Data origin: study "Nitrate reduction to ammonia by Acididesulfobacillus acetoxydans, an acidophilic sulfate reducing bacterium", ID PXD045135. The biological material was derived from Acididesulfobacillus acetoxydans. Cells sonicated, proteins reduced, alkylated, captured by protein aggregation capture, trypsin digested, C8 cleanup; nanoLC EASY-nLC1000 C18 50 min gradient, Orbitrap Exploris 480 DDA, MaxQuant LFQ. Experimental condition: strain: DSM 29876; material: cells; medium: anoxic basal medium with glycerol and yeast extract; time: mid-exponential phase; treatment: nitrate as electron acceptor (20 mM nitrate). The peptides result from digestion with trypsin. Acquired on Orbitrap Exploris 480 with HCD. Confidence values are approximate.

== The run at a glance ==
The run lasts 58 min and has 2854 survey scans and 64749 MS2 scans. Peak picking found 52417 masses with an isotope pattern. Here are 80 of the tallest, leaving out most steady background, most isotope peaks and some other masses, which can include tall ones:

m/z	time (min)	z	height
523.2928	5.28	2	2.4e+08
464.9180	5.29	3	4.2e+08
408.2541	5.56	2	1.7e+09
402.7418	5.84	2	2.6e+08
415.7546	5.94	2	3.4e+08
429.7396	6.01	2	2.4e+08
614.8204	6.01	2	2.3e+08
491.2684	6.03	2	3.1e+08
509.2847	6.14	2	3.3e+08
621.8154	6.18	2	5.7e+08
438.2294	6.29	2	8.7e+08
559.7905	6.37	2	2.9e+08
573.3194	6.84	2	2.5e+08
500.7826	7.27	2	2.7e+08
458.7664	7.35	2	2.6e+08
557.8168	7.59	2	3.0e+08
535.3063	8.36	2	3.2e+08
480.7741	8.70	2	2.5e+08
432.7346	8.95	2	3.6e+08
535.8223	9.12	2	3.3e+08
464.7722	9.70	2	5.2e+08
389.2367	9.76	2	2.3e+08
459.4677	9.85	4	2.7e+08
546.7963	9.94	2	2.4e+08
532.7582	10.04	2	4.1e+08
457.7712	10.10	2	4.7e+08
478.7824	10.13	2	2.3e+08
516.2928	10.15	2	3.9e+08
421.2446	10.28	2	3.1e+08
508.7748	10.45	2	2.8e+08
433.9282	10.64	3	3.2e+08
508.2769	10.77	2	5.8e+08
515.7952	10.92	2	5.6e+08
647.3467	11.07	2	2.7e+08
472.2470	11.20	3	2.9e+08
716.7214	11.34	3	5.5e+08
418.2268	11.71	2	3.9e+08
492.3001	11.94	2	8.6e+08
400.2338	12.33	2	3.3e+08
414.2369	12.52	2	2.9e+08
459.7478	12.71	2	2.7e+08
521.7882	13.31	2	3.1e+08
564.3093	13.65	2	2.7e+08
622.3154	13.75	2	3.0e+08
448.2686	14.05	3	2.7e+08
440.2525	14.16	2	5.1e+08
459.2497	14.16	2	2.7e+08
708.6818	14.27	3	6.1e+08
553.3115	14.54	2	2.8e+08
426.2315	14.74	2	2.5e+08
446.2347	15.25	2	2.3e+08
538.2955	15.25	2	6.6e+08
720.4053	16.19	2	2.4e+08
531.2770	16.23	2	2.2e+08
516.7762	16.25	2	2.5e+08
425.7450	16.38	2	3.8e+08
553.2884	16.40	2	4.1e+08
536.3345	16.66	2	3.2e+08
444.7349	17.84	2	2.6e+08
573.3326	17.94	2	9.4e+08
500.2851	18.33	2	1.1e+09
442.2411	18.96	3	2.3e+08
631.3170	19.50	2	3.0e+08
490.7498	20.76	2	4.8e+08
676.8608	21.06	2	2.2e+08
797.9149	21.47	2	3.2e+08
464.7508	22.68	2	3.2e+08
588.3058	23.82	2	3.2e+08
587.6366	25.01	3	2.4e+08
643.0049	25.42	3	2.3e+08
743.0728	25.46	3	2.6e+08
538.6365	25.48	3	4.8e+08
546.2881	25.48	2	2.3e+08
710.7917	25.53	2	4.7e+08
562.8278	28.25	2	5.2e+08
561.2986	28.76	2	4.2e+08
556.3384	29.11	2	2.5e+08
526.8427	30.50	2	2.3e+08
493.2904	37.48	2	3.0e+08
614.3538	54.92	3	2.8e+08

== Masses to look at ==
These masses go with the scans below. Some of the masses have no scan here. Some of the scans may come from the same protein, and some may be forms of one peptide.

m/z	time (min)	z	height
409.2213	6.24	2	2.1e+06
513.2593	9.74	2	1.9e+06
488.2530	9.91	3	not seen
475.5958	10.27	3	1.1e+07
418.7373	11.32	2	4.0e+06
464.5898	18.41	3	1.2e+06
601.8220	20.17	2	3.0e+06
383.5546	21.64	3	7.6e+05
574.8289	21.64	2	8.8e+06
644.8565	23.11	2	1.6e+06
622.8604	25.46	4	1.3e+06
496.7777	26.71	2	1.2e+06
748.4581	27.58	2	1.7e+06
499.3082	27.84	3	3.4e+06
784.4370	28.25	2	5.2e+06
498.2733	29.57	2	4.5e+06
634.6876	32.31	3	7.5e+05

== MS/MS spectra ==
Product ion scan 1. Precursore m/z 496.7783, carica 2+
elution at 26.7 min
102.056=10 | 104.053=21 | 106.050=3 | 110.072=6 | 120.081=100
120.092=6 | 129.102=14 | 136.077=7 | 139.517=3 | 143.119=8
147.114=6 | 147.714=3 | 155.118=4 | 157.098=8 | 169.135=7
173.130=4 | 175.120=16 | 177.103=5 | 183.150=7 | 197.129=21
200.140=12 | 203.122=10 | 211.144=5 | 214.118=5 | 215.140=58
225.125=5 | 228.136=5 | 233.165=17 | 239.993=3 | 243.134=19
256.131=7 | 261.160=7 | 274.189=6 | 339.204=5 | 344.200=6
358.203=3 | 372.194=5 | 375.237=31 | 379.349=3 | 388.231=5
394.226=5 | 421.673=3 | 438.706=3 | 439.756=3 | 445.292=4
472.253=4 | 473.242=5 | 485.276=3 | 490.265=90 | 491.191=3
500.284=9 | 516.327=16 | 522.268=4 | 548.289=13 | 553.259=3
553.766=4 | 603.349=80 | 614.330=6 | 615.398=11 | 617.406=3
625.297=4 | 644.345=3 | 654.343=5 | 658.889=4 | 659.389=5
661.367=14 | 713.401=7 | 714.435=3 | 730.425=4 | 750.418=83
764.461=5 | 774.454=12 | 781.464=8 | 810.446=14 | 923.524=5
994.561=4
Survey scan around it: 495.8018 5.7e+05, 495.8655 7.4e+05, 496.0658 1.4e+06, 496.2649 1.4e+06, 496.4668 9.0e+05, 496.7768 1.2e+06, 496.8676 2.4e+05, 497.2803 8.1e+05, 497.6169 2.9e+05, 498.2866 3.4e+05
Sequence: ELFLDTVR
Confidence in the match: very high, 99%
From: asparagine synthase (glutamine-hydrolyzing) (DEACI_2460, A0A8S0WZ31)
Labelled peaks:
120.081,immonium F
490.265,y4
750.418,y6
603.349,y5
215.140,a2
375.237,y3
243.134,b2
233.165,internal LF-CO
175.120,y1
102.056,a1
261.160,internal LF
274.189,y2
225.125,b2-H2O
372.194,b3-H2O
473.242,y4-NH3
472.253,y4-H2O
485.276,b4-H2O
Looks chimeric with: RYIDLIVNPEVR/3 at m/z 496.29, with y4 500.284, b4 548.289, y5 614.330, b5 661.367, y6 713.401, b6 774.454

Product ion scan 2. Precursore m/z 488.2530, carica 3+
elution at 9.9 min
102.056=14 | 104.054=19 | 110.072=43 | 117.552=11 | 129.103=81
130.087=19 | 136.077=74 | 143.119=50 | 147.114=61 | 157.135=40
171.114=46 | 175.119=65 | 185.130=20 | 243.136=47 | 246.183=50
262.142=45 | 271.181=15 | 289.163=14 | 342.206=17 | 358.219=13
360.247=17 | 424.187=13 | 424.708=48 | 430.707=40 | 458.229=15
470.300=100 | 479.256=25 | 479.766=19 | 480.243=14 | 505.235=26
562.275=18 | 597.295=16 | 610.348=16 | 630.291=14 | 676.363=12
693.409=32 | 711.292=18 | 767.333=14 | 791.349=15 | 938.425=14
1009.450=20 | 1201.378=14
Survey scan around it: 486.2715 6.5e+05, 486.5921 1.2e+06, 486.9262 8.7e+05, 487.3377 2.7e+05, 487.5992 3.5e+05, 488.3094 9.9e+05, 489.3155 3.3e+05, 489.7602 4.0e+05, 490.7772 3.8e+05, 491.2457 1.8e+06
Sequence: AVVAIAGNHDNPER
Confidence in the match: very high, 99%
From: Nuclease SbcCD subunit D (sbcD, A0A8S0WEC3)
Labelled peaks:
175.119,y1
143.119,a2
171.114,b2
110.072,immonium H
505.235,y9²⁺
1009.450,y9
597.295,y11²⁺
630.291,y5
767.333,y6
102.056,immonium E
938.425,y8

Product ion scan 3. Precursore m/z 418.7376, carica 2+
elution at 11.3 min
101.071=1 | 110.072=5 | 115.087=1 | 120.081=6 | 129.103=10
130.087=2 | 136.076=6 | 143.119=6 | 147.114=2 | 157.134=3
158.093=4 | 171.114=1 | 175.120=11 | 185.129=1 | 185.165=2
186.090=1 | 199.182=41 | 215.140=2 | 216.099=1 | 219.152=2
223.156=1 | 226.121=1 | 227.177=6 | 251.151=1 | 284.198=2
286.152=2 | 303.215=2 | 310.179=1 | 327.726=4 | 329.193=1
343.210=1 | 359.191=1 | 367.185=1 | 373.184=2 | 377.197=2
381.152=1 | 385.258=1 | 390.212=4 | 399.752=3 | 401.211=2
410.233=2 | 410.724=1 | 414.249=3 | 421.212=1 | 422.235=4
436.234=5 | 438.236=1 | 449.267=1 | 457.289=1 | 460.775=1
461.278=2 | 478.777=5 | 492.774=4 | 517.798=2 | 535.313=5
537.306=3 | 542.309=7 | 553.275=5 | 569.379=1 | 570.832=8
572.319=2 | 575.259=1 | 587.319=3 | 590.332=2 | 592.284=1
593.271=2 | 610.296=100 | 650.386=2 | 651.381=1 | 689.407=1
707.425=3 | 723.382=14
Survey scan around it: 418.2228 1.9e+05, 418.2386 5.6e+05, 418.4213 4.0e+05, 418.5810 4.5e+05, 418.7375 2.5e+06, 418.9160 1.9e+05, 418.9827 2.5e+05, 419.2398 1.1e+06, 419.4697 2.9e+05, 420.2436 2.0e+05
Sequence: LIGYSQR
Confidence in the match: very high, 99%
From: Aminotransferase class IV (DEACI_1826, A0A8S0VWS3)
Labelled peaks:
610.296,y5
199.182,a2
723.382,y6
175.120,y1
143.119,internal IG-CO
136.076,immonium Y
227.177,b2
553.275,y4
390.212,y3
158.093,y1-NH3
373.184,y3-NH3
593.271,y5-NH3
284.198,b3
286.152,y2-NH3
171.114,internal IG
101.071,immonium Q
421.212,internal IGYS
216.099,internal SQ
592.284,y5-H2O

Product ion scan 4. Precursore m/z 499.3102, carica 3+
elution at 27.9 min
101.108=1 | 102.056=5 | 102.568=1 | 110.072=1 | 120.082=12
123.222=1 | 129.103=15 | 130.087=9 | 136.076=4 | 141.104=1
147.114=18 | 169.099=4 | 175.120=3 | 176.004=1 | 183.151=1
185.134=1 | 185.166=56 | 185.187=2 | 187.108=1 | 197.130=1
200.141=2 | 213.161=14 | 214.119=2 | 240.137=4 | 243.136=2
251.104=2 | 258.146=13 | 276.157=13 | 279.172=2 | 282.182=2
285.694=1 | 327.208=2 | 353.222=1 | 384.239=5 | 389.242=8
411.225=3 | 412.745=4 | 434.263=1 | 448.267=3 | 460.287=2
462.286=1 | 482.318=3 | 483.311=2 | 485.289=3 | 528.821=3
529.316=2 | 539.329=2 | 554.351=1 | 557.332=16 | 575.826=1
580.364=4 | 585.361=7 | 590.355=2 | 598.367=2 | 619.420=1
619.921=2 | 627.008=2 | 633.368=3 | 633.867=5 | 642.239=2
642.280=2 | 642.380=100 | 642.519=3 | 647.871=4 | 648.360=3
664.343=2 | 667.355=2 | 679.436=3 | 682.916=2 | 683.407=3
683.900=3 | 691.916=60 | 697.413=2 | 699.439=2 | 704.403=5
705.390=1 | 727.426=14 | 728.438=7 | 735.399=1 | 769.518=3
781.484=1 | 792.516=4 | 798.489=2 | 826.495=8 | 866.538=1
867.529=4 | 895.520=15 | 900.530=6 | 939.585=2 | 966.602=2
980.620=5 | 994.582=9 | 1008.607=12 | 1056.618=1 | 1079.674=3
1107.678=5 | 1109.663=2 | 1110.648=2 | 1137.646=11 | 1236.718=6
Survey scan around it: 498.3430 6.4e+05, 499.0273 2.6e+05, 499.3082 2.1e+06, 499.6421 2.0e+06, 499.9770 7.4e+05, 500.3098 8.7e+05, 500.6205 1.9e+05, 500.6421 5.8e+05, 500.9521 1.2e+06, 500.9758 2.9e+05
Sequence: IVNIRPVFPALEK
Confidence in the match: very high, 99%
From: Nuclease SbcCD subunit D (sbcD, A0A8S0WEC3)
Labelled peaks:
642.380,y11²⁺
691.916,y12²⁺
185.166,a2
147.114,y1
557.332,y5
129.103,y1-H2O
213.161,b2
276.157,y2
258.146,y2-H2O
120.082,immonium F
130.087,y1-NH3
389.242,y3
585.361,y10²⁺
900.530,y8
1107.678,b10
633.867,y11-NH3²⁺
704.403,y6
102.056,immonium E
384.239,internal NIR
169.099,internal PA
792.516,b7
528.821,y9²⁺
411.225,internal PALE
633.368,y11-H2O²⁺
683.407,y12-NH3²⁺
1079.674,a10
939.585,b8
282.182,internal PAL
214.119,internal VN
483.311,internal VNIR
460.287,y4
243.136,internal LE
279.172,y5²⁺
327.208,b3
682.916,y12-H2O²⁺
539.329,y5-H2O
1056.618,y9
141.104,internal PA-CO
101.108,immonium K
197.130,internal PV

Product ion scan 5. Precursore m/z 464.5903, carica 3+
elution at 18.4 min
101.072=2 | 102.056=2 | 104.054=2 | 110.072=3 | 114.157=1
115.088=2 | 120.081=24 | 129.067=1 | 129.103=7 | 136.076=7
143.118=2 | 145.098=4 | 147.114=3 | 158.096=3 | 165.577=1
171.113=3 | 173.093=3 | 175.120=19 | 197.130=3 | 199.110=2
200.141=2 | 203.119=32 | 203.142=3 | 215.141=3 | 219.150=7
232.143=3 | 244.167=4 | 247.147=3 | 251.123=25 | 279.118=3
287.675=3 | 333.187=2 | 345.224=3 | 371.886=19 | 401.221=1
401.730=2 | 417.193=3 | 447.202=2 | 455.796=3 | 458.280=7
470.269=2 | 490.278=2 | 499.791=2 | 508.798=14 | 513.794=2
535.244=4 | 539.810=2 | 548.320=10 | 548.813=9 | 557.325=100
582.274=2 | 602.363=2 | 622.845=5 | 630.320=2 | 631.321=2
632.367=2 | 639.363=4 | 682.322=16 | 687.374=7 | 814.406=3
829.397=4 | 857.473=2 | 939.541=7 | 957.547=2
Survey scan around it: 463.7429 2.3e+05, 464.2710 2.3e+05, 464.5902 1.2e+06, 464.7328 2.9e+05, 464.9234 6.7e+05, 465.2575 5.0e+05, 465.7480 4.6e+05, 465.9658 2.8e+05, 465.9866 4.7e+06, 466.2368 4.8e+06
Sequence: FMPTLLDRKDR
Confidence in the match: very high, 99%
From: asparagine synthase (glutamine-hydrolyzing) (DEACI_2460, A0A8S0WZ31)
Labelled peaks:
557.325,y9²⁺
251.123,a2
120.081,immonium F
175.120,y1
371.886,y9³⁺
508.798,y8²⁺
548.320,y9-H2O²⁺
548.813,y9-NH3²⁺
622.845,y10²⁺
197.130,internal TL-H2O
215.141,internal TL
171.113,internal PT-CO
287.675,y4²⁺
279.118,b2
199.110,internal PT
104.054,immonium M
401.730,y6²⁺
499.791,y8-H2O²⁺

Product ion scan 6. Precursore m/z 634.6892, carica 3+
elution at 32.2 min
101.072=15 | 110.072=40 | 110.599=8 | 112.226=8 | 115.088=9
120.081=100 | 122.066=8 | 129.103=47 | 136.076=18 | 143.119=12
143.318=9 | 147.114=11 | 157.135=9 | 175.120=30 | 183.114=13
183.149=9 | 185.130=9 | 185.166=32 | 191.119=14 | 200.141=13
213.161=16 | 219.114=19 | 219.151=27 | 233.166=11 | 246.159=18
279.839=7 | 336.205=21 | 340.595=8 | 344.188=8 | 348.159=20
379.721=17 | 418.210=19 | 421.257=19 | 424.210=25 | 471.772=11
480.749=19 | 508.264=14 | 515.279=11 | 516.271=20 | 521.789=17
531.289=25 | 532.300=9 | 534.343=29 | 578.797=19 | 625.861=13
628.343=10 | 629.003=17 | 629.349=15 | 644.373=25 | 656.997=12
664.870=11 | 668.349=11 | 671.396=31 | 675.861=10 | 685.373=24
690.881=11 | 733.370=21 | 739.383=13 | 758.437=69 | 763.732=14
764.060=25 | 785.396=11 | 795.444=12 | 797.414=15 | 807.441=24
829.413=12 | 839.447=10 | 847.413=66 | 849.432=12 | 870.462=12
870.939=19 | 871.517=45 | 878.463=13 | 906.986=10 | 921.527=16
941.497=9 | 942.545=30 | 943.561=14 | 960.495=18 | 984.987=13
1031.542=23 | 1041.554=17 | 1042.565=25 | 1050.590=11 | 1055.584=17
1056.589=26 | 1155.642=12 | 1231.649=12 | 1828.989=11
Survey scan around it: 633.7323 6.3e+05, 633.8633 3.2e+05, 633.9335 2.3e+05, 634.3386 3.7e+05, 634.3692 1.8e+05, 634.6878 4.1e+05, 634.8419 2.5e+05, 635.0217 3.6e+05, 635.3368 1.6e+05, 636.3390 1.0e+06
Sequence: FRQDSVNLALSHLFVR
Confidence in the match: very high, 99%
From: Nuclease SbcCD subunit D (sbcD, A0A8S0WEC3)
Labelled peaks:
120.081,immonium F
758.437,y6
847.413,b7
871.517,y7
110.072,immonium H
671.396,y5
175.120,y1
942.545,y8
534.343,y4
424.210,b7²⁺
1031.542,b9
336.205,y5²⁺
733.370,b6
516.271,b9²⁺
480.749,b8²⁺
421.257,y3
960.495,b8
629.003,prec-NH3³⁺
379.721,y6²⁺
101.072,immonium Q
1231.649,b11
829.413,b7-H2O
675.861,b12-H2O²⁺
157.135,internal LA-CO
185.130,internal LA

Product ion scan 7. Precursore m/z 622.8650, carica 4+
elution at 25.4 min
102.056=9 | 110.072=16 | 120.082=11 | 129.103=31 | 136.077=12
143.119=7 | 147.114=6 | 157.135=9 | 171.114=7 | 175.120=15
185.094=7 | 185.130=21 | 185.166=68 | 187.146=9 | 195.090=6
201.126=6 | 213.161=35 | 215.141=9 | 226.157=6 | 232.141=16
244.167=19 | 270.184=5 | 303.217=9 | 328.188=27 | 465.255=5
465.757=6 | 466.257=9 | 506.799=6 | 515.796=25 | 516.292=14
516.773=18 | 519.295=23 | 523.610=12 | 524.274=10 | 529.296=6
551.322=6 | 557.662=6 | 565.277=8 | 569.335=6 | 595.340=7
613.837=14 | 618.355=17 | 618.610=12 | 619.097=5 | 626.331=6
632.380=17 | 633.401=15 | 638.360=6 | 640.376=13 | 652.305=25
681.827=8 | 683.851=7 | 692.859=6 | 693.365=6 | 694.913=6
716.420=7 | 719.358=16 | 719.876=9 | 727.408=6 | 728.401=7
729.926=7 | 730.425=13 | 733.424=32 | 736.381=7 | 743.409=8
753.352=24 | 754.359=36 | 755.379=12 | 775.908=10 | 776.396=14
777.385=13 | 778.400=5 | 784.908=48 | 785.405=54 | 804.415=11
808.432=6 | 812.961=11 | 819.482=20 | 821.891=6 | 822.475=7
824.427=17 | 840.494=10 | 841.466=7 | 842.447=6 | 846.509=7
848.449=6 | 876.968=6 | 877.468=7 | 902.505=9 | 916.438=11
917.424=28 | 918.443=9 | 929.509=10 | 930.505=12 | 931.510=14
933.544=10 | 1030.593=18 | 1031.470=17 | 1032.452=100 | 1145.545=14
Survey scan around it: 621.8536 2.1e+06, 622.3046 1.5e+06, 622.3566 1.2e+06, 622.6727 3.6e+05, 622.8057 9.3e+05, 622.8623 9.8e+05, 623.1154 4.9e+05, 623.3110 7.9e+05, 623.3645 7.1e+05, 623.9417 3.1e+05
Sequence: HGIVLLGEPKETLAPSLTLSEKR
Confidence in the match: very high, 99%
From: Nuclease SbcCD subunit D (sbcD, A0A8S0WEC3)
Labelled peaks:
733.424,y6
515.796,y9²⁺
519.295,y4
819.482,b8
1030.593,y9
618.355,prec-H2O⁴⁺
632.380,y5
110.072,immonium H
175.120,y1
633.401,b6
618.610,prec-NH3⁴⁺
812.961,b16-H2O²⁺
933.544,y8
102.056,immonium E
303.217,y2
846.509,y7
729.926,b14²⁺
551.322,y10²⁺
506.799,y9-H2O²⁺
195.090,b2

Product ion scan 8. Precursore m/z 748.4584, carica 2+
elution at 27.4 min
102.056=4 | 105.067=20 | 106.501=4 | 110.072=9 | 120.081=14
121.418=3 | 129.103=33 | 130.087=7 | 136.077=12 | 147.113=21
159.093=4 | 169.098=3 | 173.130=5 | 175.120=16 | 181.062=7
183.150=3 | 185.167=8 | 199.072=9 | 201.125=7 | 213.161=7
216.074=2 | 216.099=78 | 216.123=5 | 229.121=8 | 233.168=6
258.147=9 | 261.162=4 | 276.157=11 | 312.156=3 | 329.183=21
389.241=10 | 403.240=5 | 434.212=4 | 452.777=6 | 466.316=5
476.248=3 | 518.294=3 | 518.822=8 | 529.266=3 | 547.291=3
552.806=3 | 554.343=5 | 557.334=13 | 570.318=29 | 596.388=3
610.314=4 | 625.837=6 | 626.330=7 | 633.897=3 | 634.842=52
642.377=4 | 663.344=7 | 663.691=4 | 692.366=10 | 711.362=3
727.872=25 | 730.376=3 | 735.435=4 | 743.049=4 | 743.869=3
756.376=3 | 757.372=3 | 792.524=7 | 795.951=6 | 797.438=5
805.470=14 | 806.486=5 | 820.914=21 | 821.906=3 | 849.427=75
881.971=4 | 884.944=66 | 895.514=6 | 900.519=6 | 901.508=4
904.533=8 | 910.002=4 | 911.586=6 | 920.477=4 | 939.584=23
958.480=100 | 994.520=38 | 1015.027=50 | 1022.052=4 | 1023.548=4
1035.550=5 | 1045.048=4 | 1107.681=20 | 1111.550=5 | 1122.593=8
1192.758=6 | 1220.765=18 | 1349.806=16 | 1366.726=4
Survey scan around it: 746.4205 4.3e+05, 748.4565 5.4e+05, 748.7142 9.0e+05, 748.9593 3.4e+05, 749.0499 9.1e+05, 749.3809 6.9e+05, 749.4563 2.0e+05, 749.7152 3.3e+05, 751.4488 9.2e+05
The same neutral mass as scan 4, at another charge and at about the same time. Recurring here: that scan's b8, b10, y1, y2, y3, y5, y8 and y11²⁺.
Sequence: IVNIRPVFPALEK
Confidence in the match: very high, 99%
From: Nuclease SbcCD subunit D (sbcD, A0A8S0WEC3)
Labelled peaks:
129.103,y1-H2O
939.584,b8
147.113,y1
1107.681,b10
1220.765,b11
1349.806,b12
120.081,immonium F
557.334,y5
276.157,y2
389.241,y3
258.147,y2-H2O
185.167,a2
518.822,b9²⁺
130.087,y1-NH3
792.524,b7
213.161,b2
911.586,a8
1192.758,a11
900.519,y8
554.343,b10²⁺
642.377,y11²⁺
102.056,immonium E
596.388,b5

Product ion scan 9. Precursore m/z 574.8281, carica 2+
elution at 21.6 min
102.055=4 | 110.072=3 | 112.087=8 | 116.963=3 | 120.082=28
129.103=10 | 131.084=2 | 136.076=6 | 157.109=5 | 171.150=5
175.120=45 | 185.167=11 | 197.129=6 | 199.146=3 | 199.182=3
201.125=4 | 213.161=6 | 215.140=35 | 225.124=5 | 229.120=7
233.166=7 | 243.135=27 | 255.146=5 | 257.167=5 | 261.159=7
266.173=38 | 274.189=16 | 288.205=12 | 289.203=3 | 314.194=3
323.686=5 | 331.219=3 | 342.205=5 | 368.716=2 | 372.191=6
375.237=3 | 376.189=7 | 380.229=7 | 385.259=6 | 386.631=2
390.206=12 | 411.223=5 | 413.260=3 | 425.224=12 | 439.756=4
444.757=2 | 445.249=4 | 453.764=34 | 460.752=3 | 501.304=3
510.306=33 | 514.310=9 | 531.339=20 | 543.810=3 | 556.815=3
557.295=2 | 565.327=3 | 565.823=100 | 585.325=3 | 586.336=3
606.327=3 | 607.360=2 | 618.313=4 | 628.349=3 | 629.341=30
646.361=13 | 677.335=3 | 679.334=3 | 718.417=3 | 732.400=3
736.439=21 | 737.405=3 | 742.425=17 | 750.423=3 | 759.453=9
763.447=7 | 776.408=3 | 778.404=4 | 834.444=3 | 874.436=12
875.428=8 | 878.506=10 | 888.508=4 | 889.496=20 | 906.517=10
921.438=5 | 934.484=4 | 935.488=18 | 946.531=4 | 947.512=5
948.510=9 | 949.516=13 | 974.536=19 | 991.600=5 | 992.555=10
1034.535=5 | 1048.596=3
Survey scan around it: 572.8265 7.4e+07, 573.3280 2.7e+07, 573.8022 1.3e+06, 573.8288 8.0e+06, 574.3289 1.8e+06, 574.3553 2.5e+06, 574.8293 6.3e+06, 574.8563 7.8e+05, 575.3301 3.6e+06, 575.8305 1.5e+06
Against scan 1, the neutral mass is about 156.10 Da heavier. Shared peaks include scan 1's b2 and y1. Shifted by that mass: scan 1's y3 to 531.339 (y4 here), y4 to 646.361 (y5 here), y5 to 759.453 (y6 here), y6 to 906.517 (y7 here).
Sequence: ELFLDTVRR
Confidence in the match: very high, 99%
From: asparagine synthase (glutamine-hydrolyzing) (DEACI_2460, A0A8S0WZ31)
Labelled peaks:
565.823,prec-H2O²⁺
175.120,y1
266.173,y4²⁺
215.140,a2
453.764,y7²⁺
510.306,y8²⁺
629.341,y5-NH3
120.082,immonium F
243.135,b2
889.496,y7-NH3
531.339,y4
974.536,b8
742.425,y6-NH3
646.361,y5
390.206,b3
906.517,y7
759.453,y6
514.310,y4-NH3
112.087,immonium R-NH3
233.166,internal LF-CO
376.189,internal FLD
229.120,internal LD
380.229,y6²⁺
261.159,internal LF
372.191,b3-H2O
157.109,y1-H2O
225.124,b2-H2O
257.167,y4-H2O²⁺
323.686,y5²⁺
445.249,y7-NH3²⁺
888.508,y7-H2O
102.055,a1
618.313,b5
201.125,internal TV
501.304,y8-H2O²⁺
331.219,y2
413.260,y3-NH3
314.194,y2-NH3
444.757,y7-H2O²⁺

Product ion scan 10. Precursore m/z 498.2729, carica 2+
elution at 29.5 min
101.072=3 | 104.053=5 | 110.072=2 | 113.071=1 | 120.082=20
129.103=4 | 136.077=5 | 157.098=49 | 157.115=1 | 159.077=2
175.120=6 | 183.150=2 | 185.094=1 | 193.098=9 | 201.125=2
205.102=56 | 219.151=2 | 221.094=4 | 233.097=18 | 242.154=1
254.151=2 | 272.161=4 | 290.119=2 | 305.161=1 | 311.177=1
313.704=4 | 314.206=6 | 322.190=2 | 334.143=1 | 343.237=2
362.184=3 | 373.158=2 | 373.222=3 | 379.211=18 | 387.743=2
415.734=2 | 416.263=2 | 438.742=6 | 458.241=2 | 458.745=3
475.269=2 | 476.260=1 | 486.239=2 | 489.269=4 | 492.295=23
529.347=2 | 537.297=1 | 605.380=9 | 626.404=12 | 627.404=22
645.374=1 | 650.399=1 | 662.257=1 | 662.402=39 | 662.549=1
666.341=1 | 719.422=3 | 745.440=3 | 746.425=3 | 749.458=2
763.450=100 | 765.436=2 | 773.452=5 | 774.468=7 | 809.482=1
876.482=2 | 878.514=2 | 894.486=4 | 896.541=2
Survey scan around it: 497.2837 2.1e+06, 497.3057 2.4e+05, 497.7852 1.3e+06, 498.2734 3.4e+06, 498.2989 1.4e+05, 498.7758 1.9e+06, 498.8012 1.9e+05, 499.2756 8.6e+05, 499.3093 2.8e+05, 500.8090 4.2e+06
Sequence: TMTGLLGFR
Confidence in the match: very high, 99%
From: Carboxymuconolactone decarboxylase protein (DEACI_2863, A0A8S0W4F5)
Labelled peaks:
763.450,y7
205.102,a2
662.402,y6
492.295,y4
120.082,immonium F
379.211,y3
233.097,b2
605.380,y5
175.120,y1
438.742,y8-H2O²⁺
104.053,immonium M
489.269,prec-H2O²⁺
894.486,y8
272.161,internal TGL
373.222,y7-H2O²⁺
745.440,y7-H2O
362.184,y3-NH3
746.425,y7-NH3
322.190,y2
475.269,y4-NH3
254.151,internal TGL-H2O
373.158,b4-H2O
486.239,b5-H2O
159.077,internal TG
290.119,internal MTG
876.482,y8-H2O
305.161,y2-NH3
334.143,b3
645.374,y6-NH3

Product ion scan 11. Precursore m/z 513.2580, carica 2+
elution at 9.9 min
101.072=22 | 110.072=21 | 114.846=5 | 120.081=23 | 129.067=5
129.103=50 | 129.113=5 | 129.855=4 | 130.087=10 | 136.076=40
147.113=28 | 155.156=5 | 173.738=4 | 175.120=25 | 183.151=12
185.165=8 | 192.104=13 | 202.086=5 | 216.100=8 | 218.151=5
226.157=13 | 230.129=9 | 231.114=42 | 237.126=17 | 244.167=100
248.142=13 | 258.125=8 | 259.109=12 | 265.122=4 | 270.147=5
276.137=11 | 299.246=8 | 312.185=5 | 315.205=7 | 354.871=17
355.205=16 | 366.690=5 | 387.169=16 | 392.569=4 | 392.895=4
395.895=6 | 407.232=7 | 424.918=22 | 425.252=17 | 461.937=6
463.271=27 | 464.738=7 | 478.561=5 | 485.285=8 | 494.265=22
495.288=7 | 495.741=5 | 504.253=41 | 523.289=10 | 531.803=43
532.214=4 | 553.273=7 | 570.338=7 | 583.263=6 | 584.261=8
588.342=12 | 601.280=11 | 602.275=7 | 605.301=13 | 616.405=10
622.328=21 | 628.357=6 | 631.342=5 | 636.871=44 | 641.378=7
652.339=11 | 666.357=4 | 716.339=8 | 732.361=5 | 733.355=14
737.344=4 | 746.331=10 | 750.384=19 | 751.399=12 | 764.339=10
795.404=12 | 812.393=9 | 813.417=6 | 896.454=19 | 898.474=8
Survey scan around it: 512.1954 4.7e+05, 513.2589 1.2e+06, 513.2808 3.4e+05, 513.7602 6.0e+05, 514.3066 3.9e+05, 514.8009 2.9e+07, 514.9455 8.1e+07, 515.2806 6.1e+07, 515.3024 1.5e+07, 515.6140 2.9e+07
Sequence: QFQQSYPK
Confidence in the match: very high, 99%
From: HTH-type transcriptional regulator CysL (DEACI_1740, A0A8S0Y3Z1)
Labelled peaks:
244.167,y2
129.103,y1-H2O
504.253,prec-H2O²⁺
136.076,immonium Y
147.113,y1
120.081,immonium F
494.265,y4
101.072,a1
622.328,y5
750.384,y6
387.169,b3-NH3
733.355,y6-NH3
248.142,a2
226.157,y2-H2O
605.301,y5-NH3
259.109,b2-NH3
276.137,b2
601.280,b5-H2O
764.339,b6-H2O
130.087,y1-NH3
258.125,b2-H2O
407.232,y3
732.361,y6-H2O
366.690,y6-H2O²⁺

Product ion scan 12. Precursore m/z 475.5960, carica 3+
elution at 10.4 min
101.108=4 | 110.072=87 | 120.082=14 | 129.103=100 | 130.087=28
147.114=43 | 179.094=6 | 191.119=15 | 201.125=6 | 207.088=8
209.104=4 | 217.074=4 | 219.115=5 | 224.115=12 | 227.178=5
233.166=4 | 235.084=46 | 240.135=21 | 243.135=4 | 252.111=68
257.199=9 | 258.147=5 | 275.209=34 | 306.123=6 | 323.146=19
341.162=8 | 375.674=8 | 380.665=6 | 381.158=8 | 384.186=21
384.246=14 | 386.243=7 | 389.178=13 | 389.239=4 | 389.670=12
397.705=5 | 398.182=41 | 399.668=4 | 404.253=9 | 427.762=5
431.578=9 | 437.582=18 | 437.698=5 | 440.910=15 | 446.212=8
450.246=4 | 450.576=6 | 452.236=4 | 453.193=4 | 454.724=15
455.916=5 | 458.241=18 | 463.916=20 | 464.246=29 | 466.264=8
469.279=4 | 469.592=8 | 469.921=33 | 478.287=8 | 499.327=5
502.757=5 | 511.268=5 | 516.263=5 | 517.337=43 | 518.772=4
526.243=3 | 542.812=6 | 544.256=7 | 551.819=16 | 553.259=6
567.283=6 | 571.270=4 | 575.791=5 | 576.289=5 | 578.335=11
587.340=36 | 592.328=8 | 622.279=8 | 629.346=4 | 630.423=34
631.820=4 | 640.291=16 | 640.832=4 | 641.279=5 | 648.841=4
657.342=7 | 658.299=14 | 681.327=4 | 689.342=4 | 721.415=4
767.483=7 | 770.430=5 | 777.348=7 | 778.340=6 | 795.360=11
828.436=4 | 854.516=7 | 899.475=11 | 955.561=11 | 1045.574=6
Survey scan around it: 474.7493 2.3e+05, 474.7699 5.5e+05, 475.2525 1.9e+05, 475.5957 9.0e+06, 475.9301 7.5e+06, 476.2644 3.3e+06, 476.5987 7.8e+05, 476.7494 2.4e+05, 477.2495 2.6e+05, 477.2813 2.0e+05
Sequence: NHAFTSHILEKK
Confidence in the match: very high, 99%
From: Large ribosomal subunit protein bL35 (rpmI, A0A8S0XV25)
Labelled peaks:
129.103,y1-H2O
110.072,immonium H
252.111,b2
235.084,b2-NH3
147.114,y1
517.337,y4
398.182,b7²⁺
587.340,y10²⁺
275.209,y2
630.423,y5
469.921,prec-NH3³⁺
130.087,y1-NH3
240.135,internal EK-H2O
323.146,b3
437.582,y11³⁺
640.291,b6-H2O
551.819,y9²⁺
454.724,b8²⁺
191.119,internal AF-CO
384.246,y6²⁺
120.082,immonium F
658.299,b6
389.178,b7-H2O²⁺
389.670,b7-NH3²⁺
224.115,a2
955.561,y8
795.360,b7
578.335,y10-H2O²⁺
404.253,y3
257.199,y2-H2O
446.212,b8-NH3²⁺
478.287,y8²⁺
469.592,prec-H2O³⁺
386.243,y3-H2O
777.348,b7-H2O
767.483,y6
854.516,y7
778.340,b7-NH3
553.259,b5-H2O
306.123,b3-NH3
542.812,y9-H2O²⁺
227.178,internal IL
576.289,b10²⁺ isotope
219.115,internal AF
427.762,y7²⁺
258.147,internal EK
502.757,b9-NH3²⁺
575.791,b10²⁺
641.279,b6-NH3
499.327,y4-H2O
511.268,b9²⁺
209.104,internal HA
469.279,y8-H2O²⁺
571.270,b5
243.135,internal LE
453.193,b4-NH3
101.108,immonium K

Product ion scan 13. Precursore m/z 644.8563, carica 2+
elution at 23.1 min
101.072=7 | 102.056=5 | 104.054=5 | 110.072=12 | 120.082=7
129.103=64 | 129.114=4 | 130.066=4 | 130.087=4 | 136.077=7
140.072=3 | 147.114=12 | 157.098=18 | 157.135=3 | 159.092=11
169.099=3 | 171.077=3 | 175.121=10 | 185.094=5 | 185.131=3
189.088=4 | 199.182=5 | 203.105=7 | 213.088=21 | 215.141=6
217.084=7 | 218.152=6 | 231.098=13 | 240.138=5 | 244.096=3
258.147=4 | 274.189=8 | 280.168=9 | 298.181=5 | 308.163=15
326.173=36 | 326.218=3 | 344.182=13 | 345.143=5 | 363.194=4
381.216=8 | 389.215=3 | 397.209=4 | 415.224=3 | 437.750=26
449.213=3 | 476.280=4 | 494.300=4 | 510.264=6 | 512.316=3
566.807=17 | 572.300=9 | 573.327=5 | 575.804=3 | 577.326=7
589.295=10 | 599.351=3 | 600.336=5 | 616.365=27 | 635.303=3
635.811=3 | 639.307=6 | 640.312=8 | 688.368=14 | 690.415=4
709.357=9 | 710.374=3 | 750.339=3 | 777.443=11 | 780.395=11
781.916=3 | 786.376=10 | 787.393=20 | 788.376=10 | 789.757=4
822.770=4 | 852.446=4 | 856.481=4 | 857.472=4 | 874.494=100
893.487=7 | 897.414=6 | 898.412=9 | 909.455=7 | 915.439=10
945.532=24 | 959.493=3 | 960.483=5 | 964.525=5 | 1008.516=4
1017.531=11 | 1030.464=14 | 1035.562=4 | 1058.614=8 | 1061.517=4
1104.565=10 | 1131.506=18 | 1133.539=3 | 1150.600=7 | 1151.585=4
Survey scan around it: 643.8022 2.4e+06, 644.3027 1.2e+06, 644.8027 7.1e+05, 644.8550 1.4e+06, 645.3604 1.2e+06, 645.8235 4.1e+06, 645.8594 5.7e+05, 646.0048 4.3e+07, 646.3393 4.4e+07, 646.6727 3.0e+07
Sequence: ETLAPSLTLSEK
Confidence in the match: very high, 99%
From: Nuclease SbcCD subunit D (sbcD, A0A8S0WEC3)
Labelled peaks:
874.494,y8
129.103,y1-H2O
326.173,b3-H2O
437.750,y8²⁺
945.532,y9
213.088,b2-H2O
344.182,b3
231.098,b2
147.114,y1
777.443,y7
280.168,internal PSL-H2O
1058.614,y10
577.326,y5
203.105,a2
298.181,internal PSL
102.056,a1
130.087,y1-NH3
397.209,b4-H2O
690.415,y6
856.481,y8-H2O
476.280,y4
363.194,y3
258.147,y2-H2O
857.472,y8-NH3
415.224,b4
389.215,y7²⁺

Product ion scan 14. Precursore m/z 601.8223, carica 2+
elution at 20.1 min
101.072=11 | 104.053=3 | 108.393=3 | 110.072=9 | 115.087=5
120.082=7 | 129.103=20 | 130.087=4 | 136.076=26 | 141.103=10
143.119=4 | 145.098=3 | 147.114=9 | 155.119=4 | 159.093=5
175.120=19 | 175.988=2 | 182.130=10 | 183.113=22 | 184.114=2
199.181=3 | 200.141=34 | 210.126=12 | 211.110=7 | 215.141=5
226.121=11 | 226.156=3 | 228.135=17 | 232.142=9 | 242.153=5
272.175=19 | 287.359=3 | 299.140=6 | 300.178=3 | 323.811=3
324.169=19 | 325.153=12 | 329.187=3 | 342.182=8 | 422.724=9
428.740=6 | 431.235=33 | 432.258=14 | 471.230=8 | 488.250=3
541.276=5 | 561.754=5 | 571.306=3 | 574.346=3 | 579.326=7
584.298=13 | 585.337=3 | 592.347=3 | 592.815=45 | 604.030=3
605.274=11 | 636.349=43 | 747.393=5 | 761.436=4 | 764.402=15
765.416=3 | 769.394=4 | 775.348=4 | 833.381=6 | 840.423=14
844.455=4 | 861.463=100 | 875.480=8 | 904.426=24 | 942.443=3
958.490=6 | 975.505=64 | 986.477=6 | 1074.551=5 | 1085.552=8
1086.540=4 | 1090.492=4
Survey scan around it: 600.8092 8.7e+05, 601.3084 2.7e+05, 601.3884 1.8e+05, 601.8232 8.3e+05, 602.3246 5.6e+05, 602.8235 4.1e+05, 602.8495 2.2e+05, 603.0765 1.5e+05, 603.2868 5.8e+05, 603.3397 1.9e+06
Sequence: QVNPQGFSLGR
Confidence in the match: very high, 99%
From: HTH-type transcriptional regulator CysL (DEACI_1740, A0A8S0Y3Z1)
Labelled peaks:
861.463,y8
975.505,y9
592.815,prec-H2O²⁺
636.349,y6
200.141,a2
431.235,y8²⁺
175.120,y1
324.169,b3-H2O
228.135,b2
764.402,y7
432.258,y4
325.153,b3-NH3
210.126,b2-H2O
101.072,a1
226.121,internal PQ
422.724,y8-NH3²⁺
232.142,y2
342.182,b3
120.082,immonium F
211.110,b2-NH3
579.326,y5

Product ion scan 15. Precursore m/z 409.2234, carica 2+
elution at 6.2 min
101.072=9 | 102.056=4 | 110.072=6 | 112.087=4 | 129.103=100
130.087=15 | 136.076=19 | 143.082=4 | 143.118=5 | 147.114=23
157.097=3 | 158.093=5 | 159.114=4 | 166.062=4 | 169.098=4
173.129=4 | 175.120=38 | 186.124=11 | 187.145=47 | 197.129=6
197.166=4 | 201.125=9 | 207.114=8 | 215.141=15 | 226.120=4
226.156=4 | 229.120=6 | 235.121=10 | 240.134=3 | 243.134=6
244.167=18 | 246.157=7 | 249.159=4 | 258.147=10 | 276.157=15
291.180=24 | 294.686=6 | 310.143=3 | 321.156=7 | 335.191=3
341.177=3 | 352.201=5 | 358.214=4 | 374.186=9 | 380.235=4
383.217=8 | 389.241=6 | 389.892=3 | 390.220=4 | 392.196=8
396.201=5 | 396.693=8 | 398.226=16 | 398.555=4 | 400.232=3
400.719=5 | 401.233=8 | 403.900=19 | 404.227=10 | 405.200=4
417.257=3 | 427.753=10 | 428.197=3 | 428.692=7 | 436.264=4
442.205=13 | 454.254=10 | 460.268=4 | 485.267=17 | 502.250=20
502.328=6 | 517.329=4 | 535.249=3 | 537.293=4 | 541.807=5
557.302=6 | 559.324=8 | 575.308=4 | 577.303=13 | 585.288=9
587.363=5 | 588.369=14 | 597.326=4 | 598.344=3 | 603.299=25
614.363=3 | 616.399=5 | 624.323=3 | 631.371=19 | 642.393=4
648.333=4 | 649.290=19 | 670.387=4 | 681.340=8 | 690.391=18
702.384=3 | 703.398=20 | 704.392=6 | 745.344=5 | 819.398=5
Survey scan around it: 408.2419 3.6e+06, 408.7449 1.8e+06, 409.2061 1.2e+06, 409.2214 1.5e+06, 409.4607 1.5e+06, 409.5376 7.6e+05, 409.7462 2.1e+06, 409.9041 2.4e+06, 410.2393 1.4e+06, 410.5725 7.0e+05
Sequence: TLTPEEK
Confidence in the match: very high, 98%
From: asparagine synthase (glutamine-hydrolyzing) (DEACI_2460, A0A8S0WZ31)
Labelled peaks:
129.103,y1-H2O
187.145,a2
603.299,y5
147.114,y1
502.250,y4
276.157,y2
130.087,y1-NH3
215.141,b2
258.147,y2-H2O
585.288,y5-H2O
197.129,b2-H2O
405.200,y3
102.056,immonium E

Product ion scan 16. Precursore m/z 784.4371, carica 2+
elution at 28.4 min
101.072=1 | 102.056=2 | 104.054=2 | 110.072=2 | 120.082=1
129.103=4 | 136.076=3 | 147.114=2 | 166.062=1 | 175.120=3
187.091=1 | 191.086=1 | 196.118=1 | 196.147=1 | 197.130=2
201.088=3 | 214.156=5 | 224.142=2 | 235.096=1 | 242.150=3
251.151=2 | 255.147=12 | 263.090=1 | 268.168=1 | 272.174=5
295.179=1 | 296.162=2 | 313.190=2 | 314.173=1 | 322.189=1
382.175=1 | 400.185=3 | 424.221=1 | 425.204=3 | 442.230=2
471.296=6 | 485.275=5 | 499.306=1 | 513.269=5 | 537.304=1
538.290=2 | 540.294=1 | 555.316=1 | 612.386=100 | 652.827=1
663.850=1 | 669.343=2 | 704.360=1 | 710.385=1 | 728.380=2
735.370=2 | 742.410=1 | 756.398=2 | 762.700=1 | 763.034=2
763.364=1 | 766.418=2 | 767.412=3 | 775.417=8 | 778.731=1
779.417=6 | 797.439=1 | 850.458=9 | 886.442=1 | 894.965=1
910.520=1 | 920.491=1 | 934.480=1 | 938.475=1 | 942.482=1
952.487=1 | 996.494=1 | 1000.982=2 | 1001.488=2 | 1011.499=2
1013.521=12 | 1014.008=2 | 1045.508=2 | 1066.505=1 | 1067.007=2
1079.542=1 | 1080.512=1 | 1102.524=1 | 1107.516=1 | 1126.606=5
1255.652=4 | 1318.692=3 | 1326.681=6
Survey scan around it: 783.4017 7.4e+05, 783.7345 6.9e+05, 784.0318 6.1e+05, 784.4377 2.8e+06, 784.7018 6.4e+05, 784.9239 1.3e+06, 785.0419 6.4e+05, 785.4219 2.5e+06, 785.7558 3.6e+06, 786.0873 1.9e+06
Sequence: unassigned

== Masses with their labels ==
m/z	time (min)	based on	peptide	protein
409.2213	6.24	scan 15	TLTPEEK	asparagine synthase (glutamine-hydrolyzing) (A0A8S0WZ31)
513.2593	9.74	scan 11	QFQQSYPK	HTH-type transcriptional regulator CysL (A0A8S0Y3Z1)
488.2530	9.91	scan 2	AVVAIAGNHDNPER	sbcD
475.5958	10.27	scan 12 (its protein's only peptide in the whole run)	NHAFTSHILEKK	rpmI (rests on one peptide)
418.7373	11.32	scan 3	LIGYSQR	Aminotransferase class IV (A0A8S0VWS3)
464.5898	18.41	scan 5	FMPTLLDRKDR	asparagine synthase (glutamine-hydrolyzing) (A0A8S0WZ31)
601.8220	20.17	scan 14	QVNPQGFSLGR	HTH-type transcriptional regulator CysL (A0A8S0Y3Z1)
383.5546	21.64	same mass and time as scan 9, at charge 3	ELFLDTVRR	asparagine synthase (glutamine-hydrolyzing) (A0A8S0WZ31)
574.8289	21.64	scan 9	ELFLDTVRR	asparagine synthase (glutamine-hydrolyzing) (A0A8S0WZ31)
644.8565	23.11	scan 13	ETLAPSLTLSEK	sbcD
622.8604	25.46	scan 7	HGIVLLGEPKETLAPSLTLSEKR	sbcD
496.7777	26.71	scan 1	ELFLDTVR	asparagine synthase (glutamine-hydrolyzing) (A0A8S0WZ31)
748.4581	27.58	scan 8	IVNIRPVFPALEK	sbcD
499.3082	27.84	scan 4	IVNIRPVFPALEK	sbcD
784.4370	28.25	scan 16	unassigned	-
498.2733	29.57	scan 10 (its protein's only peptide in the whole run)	TMTGLLGFR	Carboxymuconolactone decarboxylase protein (A0A8S0W4F5) (rests on one peptide)
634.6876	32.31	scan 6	FRQDSVNLALSHLFVR	sbcD

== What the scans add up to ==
- Scans 1, 5, 9 and 15: 4 peptides of asparagine synthase (glutamine-hydrolyzing) (DEACI_2460, A0A8S0WZ31). These scans cover residues 244-252, 450-456 and 473-483 of its 624 residues.
- Scans 2, 4, 6, 7, 8 and 13: 5 peptides of Nuclease SbcCD subunit D (sbcD, A0A8S0WEC3). These scans cover residues 80-93, 104-126, 193-208 and 352-364 of its 420 residues.
- Scans 11 and 14: 2 peptides of HTH-type transcriptional regulator CysL (DEACI_1740, A0A8S0Y3Z1). These scans cover residues 144-151 and 289-299 of its 329 residues.